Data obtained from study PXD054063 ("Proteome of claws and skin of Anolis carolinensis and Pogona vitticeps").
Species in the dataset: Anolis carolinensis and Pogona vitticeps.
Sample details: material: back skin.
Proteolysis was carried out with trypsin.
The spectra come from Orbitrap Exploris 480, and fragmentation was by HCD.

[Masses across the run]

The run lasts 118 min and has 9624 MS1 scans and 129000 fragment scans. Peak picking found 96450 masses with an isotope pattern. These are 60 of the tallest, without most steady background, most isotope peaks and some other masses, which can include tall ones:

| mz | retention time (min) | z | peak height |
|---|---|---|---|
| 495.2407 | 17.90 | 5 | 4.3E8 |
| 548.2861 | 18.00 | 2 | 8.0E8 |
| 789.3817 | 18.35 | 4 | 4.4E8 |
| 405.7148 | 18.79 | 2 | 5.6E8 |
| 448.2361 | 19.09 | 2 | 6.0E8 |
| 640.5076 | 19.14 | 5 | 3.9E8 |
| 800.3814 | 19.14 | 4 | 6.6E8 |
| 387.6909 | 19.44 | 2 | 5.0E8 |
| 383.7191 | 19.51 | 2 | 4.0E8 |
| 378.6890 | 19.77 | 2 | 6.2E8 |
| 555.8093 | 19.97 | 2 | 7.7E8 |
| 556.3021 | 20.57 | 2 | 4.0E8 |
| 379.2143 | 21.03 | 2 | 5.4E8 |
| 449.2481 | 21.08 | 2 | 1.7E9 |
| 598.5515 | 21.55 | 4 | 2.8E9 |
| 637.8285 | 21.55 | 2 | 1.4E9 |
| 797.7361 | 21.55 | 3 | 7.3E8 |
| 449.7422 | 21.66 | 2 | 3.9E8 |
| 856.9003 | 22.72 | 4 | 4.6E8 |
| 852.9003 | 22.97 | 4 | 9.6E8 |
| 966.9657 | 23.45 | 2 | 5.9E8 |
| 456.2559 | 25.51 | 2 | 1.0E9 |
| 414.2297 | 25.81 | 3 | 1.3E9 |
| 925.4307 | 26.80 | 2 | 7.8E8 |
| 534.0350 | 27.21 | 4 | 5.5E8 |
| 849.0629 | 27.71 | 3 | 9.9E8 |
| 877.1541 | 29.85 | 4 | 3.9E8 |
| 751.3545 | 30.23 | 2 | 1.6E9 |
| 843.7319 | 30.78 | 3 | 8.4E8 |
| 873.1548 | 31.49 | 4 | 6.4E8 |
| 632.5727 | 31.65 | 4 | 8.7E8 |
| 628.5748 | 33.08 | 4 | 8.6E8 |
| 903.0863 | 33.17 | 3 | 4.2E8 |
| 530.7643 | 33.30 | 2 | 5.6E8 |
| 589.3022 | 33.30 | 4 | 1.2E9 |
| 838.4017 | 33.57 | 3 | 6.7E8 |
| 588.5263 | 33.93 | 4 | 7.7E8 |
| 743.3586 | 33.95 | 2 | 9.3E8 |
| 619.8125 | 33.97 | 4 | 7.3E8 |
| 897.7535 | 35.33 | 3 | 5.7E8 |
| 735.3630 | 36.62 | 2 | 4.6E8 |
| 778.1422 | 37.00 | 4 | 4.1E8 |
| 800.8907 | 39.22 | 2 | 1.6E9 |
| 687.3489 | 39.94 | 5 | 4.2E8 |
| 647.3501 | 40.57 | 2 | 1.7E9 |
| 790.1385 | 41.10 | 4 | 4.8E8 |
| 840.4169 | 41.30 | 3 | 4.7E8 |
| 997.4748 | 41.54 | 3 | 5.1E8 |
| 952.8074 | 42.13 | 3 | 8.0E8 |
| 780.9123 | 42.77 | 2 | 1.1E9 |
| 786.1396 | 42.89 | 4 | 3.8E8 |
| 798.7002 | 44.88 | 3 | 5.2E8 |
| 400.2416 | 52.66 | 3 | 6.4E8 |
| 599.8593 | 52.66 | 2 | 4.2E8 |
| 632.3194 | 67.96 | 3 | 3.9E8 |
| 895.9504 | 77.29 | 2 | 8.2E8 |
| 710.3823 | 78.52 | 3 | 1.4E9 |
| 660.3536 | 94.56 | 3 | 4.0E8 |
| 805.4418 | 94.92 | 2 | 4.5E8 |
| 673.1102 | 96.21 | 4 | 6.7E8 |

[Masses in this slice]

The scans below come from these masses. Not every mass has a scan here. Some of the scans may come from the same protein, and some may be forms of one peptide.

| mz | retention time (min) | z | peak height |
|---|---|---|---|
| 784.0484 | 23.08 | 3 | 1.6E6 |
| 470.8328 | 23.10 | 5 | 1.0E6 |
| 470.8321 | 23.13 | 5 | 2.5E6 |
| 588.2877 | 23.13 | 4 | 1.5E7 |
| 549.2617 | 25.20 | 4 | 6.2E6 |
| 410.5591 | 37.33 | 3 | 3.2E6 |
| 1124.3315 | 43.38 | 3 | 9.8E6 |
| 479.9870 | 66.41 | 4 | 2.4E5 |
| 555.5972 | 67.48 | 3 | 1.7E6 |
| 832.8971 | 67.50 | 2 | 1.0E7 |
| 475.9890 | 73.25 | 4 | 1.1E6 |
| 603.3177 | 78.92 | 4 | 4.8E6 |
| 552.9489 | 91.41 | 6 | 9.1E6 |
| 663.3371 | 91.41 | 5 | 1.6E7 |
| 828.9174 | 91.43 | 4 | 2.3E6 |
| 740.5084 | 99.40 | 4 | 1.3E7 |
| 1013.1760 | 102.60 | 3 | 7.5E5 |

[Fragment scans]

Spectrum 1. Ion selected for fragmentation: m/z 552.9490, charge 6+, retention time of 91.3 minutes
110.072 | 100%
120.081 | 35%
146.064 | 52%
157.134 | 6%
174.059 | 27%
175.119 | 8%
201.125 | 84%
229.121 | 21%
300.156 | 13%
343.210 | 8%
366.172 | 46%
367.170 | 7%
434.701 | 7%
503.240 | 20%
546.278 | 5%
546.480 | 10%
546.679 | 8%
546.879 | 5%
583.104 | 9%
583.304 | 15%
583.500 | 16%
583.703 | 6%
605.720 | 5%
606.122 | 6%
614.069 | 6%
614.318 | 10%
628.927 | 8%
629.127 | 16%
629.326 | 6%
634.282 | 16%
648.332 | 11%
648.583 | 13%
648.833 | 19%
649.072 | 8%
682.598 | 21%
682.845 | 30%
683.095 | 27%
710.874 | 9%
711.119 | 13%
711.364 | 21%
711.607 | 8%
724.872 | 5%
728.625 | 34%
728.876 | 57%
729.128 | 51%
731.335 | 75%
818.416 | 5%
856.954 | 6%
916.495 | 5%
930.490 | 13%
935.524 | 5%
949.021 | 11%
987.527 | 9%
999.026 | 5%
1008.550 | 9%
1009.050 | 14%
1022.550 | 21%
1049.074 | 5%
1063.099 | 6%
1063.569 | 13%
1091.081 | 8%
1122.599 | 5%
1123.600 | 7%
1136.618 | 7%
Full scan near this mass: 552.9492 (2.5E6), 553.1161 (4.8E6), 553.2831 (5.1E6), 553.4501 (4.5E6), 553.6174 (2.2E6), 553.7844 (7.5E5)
Putative peptide: (ac)-MDIAIHHPWLRRPMGFPSLFHPMC(cam)PAR - probable, 90%
Source protein: Heat shock protein beta-6 (HSPB6, A0A6J0VBQ9)
Fragment annotation: 110.072 Imm-H, 120.081 Imm-F, 146.064 a1, 174.059 b1, 175.119 y1, 300.156 DIA internal, 343.210 y3, 366.172 y6²⁺, 434.701 y7²⁺, 503.240 y4, 634.282 y5, 731.335 y6, 818.416 y20³⁺

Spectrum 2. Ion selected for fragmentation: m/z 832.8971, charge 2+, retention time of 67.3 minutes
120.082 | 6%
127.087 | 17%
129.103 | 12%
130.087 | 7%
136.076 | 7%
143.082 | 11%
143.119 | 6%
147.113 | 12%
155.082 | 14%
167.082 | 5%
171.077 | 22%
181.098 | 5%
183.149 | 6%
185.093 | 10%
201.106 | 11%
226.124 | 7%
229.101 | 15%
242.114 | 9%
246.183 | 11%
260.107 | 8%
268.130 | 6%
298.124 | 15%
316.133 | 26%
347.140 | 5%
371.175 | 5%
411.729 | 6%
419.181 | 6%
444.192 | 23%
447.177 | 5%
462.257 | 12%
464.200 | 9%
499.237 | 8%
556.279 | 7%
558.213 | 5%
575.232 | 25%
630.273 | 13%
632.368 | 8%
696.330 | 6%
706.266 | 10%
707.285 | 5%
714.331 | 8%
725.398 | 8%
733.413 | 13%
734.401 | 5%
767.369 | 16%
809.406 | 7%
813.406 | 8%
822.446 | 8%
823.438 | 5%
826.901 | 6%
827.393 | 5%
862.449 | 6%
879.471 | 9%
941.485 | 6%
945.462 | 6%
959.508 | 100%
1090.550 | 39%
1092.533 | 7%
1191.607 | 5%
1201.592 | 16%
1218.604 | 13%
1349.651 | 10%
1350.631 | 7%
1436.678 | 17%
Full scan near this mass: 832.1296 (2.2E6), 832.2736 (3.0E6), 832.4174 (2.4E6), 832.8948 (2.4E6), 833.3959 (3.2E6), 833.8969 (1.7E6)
Putative peptide: MPSMQMPETGLSEVK - confident, 99%
Source protein: Heat shock protein beta-6 (HSPB6, A0A6J0VBQ9)
Fragment annotation: 129.103 y1-H2O, 130.087 y1-NH3, 147.113 y1, 167.082 PS-H2O internal, 185.093 PS internal, 201.106 a2, 229.101 b2, 246.183 y2, 260.107 MQ internal, 298.124 b3-H2O, 316.133 b3, 347.140 SMQ internal, 419.181 a4, 444.192 PSMQ internal, 447.177 b4, 462.257 y4, 558.213 b5-NH3, 575.232 b5, 632.368 y6, 706.266 b6, 733.413 y7, 767.369 y14²⁺, 862.449 y8, 941.485 y9-H2O, 959.508 y9, 1090.550 y10, 1201.592 y11-NH3, 1218.604 y11, 1349.651 y12, 1436.678 y13

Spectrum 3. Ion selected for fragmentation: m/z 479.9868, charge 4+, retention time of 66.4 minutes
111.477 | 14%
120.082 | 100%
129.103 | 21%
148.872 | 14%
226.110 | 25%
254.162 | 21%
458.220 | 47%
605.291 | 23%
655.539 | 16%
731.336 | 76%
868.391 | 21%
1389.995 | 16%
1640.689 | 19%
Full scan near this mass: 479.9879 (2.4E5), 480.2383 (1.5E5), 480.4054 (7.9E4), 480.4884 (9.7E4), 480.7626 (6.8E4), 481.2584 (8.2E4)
Putative peptide: RPM(ox)GFPSLFHPMC(cam)PAR - probable, 90%
Source protein: Heat shock protein beta-6 (HSPB6, A0A6J0VBQ9)
Fragment annotation: 120.082 Imm-F, 254.162 b2, 458.220 b4, 605.291 b5, 731.336 y6, 868.391 y7

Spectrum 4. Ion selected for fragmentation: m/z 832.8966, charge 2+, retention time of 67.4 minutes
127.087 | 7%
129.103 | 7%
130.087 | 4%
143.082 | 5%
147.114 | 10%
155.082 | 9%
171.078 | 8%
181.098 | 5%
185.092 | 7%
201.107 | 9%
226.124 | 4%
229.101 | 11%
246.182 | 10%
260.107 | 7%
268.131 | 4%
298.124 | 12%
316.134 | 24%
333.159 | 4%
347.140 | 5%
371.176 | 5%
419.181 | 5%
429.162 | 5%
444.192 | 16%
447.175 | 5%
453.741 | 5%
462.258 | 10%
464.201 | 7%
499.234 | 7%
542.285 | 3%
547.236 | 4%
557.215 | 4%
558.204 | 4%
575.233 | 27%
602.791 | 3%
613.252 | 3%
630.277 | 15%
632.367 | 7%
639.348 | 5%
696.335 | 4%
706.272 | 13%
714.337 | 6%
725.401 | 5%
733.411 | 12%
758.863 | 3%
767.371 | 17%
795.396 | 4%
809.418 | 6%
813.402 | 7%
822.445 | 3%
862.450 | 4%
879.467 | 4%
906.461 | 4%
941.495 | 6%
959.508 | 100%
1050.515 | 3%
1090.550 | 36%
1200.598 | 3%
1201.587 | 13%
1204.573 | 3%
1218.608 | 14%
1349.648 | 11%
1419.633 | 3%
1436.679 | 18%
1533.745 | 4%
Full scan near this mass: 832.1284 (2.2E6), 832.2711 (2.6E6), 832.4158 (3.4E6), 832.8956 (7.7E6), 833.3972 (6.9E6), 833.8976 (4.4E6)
The same precursor as scan 2 and at about the same time. Shared peaks include that scan's y7, y8, y9, y10, y11, y12, y13 and y14²⁺.
Putative peptide: MPSMQMPETGLSEVK - confident, 99%
Source protein: Heat shock protein beta-6 (HSPB6, A0A6J0VBQ9)
Fragment annotation: 129.103 y1-H2O, 130.087 y1-NH3, 147.114 y1, 185.092 PS internal, 201.107 a2, 229.101 b2, 246.182 y2, 260.107 MQ internal, 298.124 b3-H2O, 316.134 b3, 347.140 SMQ internal, 419.181 a4, 429.162 b4-H2O, 444.192 PSMQ internal, 447.175 b4, 462.258 y4, 547.236 a5, 558.204 b5-NH3, 575.233 b5, 632.367 y6, 706.272 b6, 733.411 y7, 758.863 y14-NH3²⁺, 767.371 y14²⁺, 862.450 y8, 941.495 y9-H2O, 959.508 y9, 1090.550 y10, 1200.598 y11-H2O, 1201.587 y11-NH3, 1218.608 y11, 1349.648 y12, 1436.679 y13, 1533.745 y14

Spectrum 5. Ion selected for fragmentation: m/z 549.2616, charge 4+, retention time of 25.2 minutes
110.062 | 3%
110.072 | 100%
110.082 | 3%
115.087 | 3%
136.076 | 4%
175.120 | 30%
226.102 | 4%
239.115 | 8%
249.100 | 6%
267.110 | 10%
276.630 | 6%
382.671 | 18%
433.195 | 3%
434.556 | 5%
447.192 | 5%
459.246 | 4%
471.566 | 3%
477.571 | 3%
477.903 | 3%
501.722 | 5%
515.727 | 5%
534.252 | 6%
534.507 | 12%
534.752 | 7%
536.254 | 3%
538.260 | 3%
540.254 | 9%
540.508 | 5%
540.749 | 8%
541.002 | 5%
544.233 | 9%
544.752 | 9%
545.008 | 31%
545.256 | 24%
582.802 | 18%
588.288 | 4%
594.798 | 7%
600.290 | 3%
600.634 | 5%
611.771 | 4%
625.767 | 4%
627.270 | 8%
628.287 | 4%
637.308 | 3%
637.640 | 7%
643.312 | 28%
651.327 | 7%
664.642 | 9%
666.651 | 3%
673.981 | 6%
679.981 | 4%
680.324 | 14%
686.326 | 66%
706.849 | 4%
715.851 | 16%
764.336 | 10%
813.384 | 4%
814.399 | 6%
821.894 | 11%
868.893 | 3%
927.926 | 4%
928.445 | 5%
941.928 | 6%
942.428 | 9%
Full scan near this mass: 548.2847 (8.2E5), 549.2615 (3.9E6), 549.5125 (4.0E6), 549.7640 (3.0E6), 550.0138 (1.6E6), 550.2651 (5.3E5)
Putative peptide: HEERPDEHGYISREFHR - confident, 99%
Source protein: Heat shock protein beta-6 (HSPB6, A0A6J0VBQ9)
Fragment annotation: 110.072 Imm-H, 136.076 Imm-Y, 175.120 y1, 239.115 a2, 249.100 b2-H2O, 267.110 b2, 276.630 b4²⁺, 382.671 b6²⁺, 434.556 y10³⁺, 447.192 b7²⁺, 459.246 y3, 477.571 y11³⁺, 477.903 y11³⁺ 13C, 515.727 b8²⁺, 536.254 b13³⁺, 544.233 b9²⁺, 544.752 p-H2O⁴⁺, 545.008 p-NH3⁴⁺, 545.256 p-NH3⁴⁺ 13C, 582.802 y9²⁺, 588.288 y4, 600.290 y14³⁺, 625.767 b10²⁺, 628.287 b15³⁺, 643.312 y15³⁺, 651.327 y10²⁺, 673.981 b16³⁺, 686.326 y16³⁺, 706.849 y11-H2O²⁺, 715.851 y11²⁺, 764.336 b6, 813.384 y13-NH3²⁺, 814.399 y6-NH3, 821.894 y13²⁺, 941.928 b15²⁺, 942.428 b15²⁺ 13C

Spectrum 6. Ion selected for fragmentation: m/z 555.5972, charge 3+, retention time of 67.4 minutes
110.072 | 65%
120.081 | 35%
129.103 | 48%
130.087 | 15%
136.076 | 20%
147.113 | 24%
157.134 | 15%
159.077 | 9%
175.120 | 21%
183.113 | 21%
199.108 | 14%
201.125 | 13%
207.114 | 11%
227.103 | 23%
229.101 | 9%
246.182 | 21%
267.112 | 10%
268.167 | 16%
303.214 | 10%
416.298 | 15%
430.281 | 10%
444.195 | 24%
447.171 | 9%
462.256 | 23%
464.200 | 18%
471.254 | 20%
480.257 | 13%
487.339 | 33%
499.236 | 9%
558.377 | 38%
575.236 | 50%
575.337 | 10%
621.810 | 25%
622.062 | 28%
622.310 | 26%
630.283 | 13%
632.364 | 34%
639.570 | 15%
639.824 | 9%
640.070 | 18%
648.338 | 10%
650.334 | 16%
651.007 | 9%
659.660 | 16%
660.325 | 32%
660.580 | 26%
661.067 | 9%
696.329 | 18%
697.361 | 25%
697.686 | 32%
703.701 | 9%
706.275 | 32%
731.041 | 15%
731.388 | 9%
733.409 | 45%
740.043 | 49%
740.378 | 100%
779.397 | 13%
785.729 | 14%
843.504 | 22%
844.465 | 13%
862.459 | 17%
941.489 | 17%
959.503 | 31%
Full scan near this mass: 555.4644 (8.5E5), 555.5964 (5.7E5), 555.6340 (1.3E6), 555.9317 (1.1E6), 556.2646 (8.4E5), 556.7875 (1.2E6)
The same neutral mass as scan 4, in a different charge state and at about the same time. Shared peaks include scan 4's b6, y1, y2, y4, y6, y7, y8 and y9.
Putative peptide: MPSMQMPETGLSEVK - confident, 99%
Source protein: Heat shock protein beta-6 (HSPB6, A0A6J0VBQ9)
Fragment annotation: 129.103 y1-H2O, 130.087 y1-NH3, 147.113 y1, 229.101 b2, 246.182 y2, 444.195 PSMQ internal, 447.171 b4, 462.256 y4, 471.254 y9-H2O²⁺, 480.257 y9²⁺, 575.236 b5, 575.337 y5, 632.364 y6, 706.275 b6, 733.409 y7, 862.459 y8, 941.489 y9-H2O, 959.503 y9

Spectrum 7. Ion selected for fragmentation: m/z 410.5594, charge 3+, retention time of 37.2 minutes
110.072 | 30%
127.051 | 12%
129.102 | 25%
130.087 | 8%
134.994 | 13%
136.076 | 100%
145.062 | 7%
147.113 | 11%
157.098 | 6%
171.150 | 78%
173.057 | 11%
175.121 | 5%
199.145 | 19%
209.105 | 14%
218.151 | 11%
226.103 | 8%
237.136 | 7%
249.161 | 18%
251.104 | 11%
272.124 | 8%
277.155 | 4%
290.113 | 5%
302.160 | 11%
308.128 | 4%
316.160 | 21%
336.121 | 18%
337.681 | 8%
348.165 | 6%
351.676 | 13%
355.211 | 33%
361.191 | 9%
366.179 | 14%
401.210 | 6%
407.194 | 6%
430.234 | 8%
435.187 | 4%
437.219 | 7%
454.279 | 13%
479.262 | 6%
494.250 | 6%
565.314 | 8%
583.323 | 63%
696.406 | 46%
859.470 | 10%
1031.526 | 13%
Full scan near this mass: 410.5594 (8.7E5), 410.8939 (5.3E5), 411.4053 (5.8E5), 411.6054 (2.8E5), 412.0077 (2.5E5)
Putative peptide: VVGDYIEVHAK - confident, 99%
Source protein: Heat shock protein beta-6 (HSPB6, A0A6J0VBQ9)
Fragment annotation: 110.072 Imm-H, 129.102 y1-H2O, 130.087 y1-NH3, 136.076 Imm-Y, 145.062 GD-CO internal, 147.113 y1, 157.098 VG internal, 171.150 a2, 173.057 GD internal, 199.145 b2, 209.105 HA internal, 218.151 y2, 237.136 VH internal, 249.161 YI-CO internal, 272.124 VGD internal, 277.155 YI internal, 336.121 GDY internal, 355.211 y3, 366.179 EVH internal, 430.234 y7²⁺, 435.187 VGDY internal, 437.219 EVHA internal, 454.279 y4, 479.262 IEVH internal, 565.314 y5-H2O, 583.323 y5, 696.406 y6, 859.470 y7, 1031.526 y9

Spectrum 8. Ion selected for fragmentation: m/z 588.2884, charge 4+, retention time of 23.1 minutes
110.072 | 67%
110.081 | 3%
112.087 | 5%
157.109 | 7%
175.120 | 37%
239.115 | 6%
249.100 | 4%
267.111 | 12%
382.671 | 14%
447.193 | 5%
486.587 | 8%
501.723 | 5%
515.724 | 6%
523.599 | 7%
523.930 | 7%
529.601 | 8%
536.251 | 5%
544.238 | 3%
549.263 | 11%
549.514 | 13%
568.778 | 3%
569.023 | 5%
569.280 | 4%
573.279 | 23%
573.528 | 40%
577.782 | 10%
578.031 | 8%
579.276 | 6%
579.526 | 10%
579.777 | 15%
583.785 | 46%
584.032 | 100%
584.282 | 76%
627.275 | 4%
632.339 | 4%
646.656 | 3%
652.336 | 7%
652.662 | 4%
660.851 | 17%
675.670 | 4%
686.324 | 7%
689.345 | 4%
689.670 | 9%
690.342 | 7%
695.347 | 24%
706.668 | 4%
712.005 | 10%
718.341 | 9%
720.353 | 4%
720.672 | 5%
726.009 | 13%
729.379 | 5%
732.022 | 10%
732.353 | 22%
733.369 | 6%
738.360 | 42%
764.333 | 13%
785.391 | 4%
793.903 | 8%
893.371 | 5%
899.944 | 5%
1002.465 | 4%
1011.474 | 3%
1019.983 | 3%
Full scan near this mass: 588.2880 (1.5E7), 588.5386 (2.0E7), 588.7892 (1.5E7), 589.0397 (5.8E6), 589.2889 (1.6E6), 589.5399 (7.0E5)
Relative to scan 5, this peptide measures about 156.11 Da heavier. Recurring here: scan 5's b2, b6, b6²⁺, b7²⁺, b8²⁺, b9²⁺, b13³⁺ and y1. Moved by the same mass, divided by the ion's charge: scan 5's b16³⁺ to 726.009 (b17³⁺ here), y9²⁺ to 660.851 (y10²⁺ here), y10²⁺ to 729.379 (y11²⁺ here), y10³⁺ to 486.587 (y11³⁺ here), y11²⁺ to 793.903 (y12²⁺ here).
Putative peptide: HEERPDEHGYISREFHRR - confident, 99%
Source protein: Heat shock protein beta-6 (HSPB6, A0A6J0VBQ9)
Fragment annotation: 110.072 Imm-H, 112.087 Imm-R-NH3, 157.109 y1-H2O, 175.120 y1, 239.115 a2, 249.100 b2-H2O, 267.111 b2, 382.671 b6²⁺, 447.193 b7²⁺, 486.587 y11³⁺, 515.724 b8²⁺, 529.601 y12³⁺, 536.251 b13³⁺, 544.238 b9²⁺, 583.785 p-H2O⁴⁺, 584.032 p-NH3⁴⁺, 584.282 p-NH3⁴⁺ 13C, 632.339 y9²⁺, 652.336 y15³⁺, 660.851 y10²⁺, 695.347 y16³⁺, 726.009 b17³⁺, 729.379 y11²⁺, 738.360 y17³⁺, 764.333 b6, 785.391 y12-NH3²⁺, 793.903 y12²⁺, 893.371 b7, 899.944 y14²⁺

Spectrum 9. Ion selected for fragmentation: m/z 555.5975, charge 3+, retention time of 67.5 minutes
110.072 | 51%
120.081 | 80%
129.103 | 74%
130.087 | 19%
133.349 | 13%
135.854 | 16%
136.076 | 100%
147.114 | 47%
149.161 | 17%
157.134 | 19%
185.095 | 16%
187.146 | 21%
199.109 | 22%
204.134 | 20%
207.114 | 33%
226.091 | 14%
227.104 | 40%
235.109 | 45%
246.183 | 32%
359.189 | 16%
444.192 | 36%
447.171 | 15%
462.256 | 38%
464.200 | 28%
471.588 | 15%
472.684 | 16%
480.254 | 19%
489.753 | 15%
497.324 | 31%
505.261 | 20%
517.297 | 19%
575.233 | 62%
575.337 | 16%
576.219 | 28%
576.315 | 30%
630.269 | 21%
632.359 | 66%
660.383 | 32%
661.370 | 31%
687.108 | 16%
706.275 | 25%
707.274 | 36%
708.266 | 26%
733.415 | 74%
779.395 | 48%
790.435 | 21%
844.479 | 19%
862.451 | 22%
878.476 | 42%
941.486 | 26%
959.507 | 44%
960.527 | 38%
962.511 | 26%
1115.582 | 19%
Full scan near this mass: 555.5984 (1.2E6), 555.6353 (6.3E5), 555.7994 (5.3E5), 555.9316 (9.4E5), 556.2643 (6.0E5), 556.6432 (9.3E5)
Same precursor as scan 6 and at about the same time. Shared peaks include that scan's y2, y4, y5, y6, y7, y8, y9 and y9²⁺.
Putative peptide: MPSMQMPETGLSEVK - confident, 99%
Source protein: Heat shock protein beta-6 (HSPB6, A0A6J0VBQ9)
Fragment annotation: 129.103 y1-H2O, 130.087 y1-NH3, 147.114 y1, 246.183 y2, 444.192 PSMQ internal, 447.171 b4, 462.256 y4, 480.254 y9²⁺, 575.233 b5, 575.337 y5, 632.359 y6, 706.275 b6, 733.415 y7, 862.451 y8, 941.486 y9-H2O, 959.507 y9

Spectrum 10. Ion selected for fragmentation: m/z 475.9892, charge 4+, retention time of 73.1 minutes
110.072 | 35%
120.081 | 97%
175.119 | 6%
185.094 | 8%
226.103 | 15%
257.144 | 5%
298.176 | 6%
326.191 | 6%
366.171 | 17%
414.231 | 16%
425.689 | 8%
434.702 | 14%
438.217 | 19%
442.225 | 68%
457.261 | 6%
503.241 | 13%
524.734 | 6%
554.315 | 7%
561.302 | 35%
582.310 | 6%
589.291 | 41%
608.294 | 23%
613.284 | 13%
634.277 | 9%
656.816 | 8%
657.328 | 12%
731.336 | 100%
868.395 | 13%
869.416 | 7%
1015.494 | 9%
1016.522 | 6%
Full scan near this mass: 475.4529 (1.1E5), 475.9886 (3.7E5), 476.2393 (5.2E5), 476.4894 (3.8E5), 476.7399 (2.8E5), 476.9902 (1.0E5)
Compared with scan 3, the neutral mass is about 15.99 Da lighter. Recurring here: that scan's y6 and y7. Moved by the same mass: scan 3's b4 to 442.225, b5 to 589.291.
Putative peptide: RPMGFPSLFHPMC(cam)PAR - probable, 90%
Source protein: Heat shock protein beta-6 (HSPB6, A0A6J0VBQ9)
Fragment annotation: 110.072 Imm-H, 120.081 Imm-F, 175.119 y1, 185.094 PS internal, 298.176 PSL internal, 366.171 y6²⁺, 414.231 a4, 434.702 y7²⁺, 438.217 y11³⁺, 442.225 b4, 503.241 y4, 561.302 a5, 589.291 b5, 608.294 y10²⁺, 634.277 y5, 656.816 y11²⁺, 731.336 y6, 868.395 y7, 1016.522 b9-NH3

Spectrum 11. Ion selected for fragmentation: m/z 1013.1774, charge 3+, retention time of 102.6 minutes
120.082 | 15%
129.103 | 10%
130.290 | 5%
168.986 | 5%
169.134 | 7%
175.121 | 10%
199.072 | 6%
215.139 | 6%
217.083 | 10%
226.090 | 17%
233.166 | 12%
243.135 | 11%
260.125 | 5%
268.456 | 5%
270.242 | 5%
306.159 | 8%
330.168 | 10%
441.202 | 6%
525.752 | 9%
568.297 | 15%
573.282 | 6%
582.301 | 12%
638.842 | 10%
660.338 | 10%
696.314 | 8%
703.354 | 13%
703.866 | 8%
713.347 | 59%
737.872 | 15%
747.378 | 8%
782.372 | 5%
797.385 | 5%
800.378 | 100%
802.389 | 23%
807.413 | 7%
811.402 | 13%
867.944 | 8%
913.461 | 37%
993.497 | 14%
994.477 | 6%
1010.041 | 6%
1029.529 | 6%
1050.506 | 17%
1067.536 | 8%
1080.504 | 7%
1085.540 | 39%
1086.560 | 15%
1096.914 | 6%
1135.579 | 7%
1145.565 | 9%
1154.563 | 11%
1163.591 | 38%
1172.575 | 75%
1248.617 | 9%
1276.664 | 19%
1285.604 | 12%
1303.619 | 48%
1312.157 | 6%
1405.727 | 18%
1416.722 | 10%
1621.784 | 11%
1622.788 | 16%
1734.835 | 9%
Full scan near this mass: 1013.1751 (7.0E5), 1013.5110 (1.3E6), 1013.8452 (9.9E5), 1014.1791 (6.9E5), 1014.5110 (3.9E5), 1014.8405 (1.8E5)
Putative peptide: LFDQRFGEGLLESELMSATLSPFYMR - probable, 90%
Source protein: Heat shock protein beta-6 (HSPB6, A0A6J0VBQ9)
Fragment annotation: 120.082 Imm-F, 175.121 y1, 199.072 ES-H2O internal, 215.139 TL internal, 217.083 ES internal, 233.166 a2, 243.135 LE internal, 260.125 SAT internal, 306.159 y2, 330.168 LES internal, 525.752 b9²⁺, 573.282 b10-H2O²⁺, 582.301 b10²⁺, 638.842 b11²⁺, 660.338 b5, 696.314 y5-NH3, 703.354 b12²⁺, 713.347 y5, 737.872 b13-H2O²⁺, 782.372 y6-H2O, 800.378 y6, 802.389 b14-H2O²⁺, 807.413 b6, 811.402 b14²⁺, 867.944 b15²⁺, 913.461 y7, 993.497 b8, 1050.506 b9, 1067.536 y9-H2O, 1085.540 y9, 1145.565 b10-H2O, 1154.563 y10-H2O, 1163.591 b10, 1172.575 y10, 1276.664 b11, 1285.604 y11-H2O, 1303.619 y11, 1405.727 b12, 1416.722 y12, 1621.784 b14, 1622.788 b14 13C, 1734.835 b15

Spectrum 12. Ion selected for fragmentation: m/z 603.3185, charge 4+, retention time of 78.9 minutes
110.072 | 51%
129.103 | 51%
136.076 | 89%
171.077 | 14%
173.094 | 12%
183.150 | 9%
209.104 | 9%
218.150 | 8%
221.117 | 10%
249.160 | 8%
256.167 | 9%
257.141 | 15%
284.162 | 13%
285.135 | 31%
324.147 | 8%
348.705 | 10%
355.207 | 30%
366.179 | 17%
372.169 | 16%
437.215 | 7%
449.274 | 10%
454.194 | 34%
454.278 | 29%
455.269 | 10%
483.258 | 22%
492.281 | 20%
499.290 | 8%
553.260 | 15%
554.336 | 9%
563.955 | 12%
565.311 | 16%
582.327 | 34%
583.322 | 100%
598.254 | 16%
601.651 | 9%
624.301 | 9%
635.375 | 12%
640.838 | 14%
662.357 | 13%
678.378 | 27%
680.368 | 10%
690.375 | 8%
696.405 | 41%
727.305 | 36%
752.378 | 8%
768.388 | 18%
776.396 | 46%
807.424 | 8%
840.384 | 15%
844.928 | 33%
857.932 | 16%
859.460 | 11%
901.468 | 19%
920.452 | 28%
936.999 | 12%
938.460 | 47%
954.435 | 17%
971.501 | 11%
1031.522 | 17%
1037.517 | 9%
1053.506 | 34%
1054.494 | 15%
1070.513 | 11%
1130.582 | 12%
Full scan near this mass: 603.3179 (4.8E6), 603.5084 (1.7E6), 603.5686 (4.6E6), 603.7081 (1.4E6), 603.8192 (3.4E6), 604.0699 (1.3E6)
Relative to scan 7, this peptide measures about 1180.59 Da heavier. Recurring here: that scan's y2, y3, y4, y5, y6, y7 and y9.
Putative peptide: HFSPEELNVKVVGDYIEVHAK - confident, 99%
Source protein: Heat shock protein beta-6 (HSPB6, A0A6J0VBQ9)
Fragment annotation: 110.072 Imm-H, 129.103 y1-H2O, 136.076 Imm-Y, 209.104 HA internal, 218.150 y2, 256.167 VVG internal, 257.141 a2, 285.135 b2, 348.705 y6²⁺, 355.207 y3, 366.179 EVH internal, 372.169 b3, 437.215 EVHA internal, 454.278 y4, 565.311 y5-H2O, 583.322 y5, 598.254 b5, 640.838 b11²⁺, 680.368 y18³⁺, 690.375 b12²⁺, 696.405 y6, 727.305 b6, 776.396 b14²⁺, 840.384 b7, 857.932 b15²⁺, 859.460 y7, 954.435 b8, 1031.522 y9, 1053.506 b9, 1130.582 y10

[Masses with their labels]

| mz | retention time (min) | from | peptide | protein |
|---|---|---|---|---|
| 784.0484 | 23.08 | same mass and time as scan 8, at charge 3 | HEERPDEHGYISREFHRR | HSPB6 |
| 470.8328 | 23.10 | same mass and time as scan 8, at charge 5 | HEERPDEHGYISREFHRR | HSPB6 |
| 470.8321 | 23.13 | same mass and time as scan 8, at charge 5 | HEERPDEHGYISREFHRR | HSPB6 |
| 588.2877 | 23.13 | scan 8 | HEERPDEHGYISREFHRR | HSPB6 |
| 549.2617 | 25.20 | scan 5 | HEERPDEHGYISREFHR | HSPB6 |
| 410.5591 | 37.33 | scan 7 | VVGDYIEVHAK | HSPB6 |
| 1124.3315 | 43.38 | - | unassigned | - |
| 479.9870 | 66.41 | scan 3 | RPM(ox)GFPSLFHPMC(cam)PAR | HSPB6 |
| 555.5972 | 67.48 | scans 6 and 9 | MPSMQMPETGLSEVK | HSPB6 |
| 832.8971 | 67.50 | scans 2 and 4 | MPSMQMPETGLSEVK | HSPB6 |
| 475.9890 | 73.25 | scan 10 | RPMGFPSLFHPMC(cam)PAR | HSPB6 |
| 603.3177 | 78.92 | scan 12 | HFSPEELNVKVVGDYIEVHAK | HSPB6 |
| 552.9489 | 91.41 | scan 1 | (ac)-MDIAIHHPWLRRPMGFPSLFHPMC(cam)PAR | HSPB6 |
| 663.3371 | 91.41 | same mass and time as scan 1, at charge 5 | (ac)-MDIAIHHPWLRRPMGFPSLFHPMC(cam)PAR | HSPB6 |
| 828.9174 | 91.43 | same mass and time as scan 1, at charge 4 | (ac)-MDIAIHHPWLRRPMGFPSLFHPMC(cam)PAR | HSPB6 |
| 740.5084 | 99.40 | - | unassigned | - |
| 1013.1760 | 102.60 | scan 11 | LFDQRFGEGLLESELMSATLSPFYMR | HSPB6 |

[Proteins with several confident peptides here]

- Scans 1, 2, 3, 4, 5, 6, 7, 8, 9, 10, 11 and 12: 8 peptides of Heat shock protein beta-6 (HSPB6, A0A6J0VBQ9). These scans cover residues 1-68 and 82-120 of its 171 residues.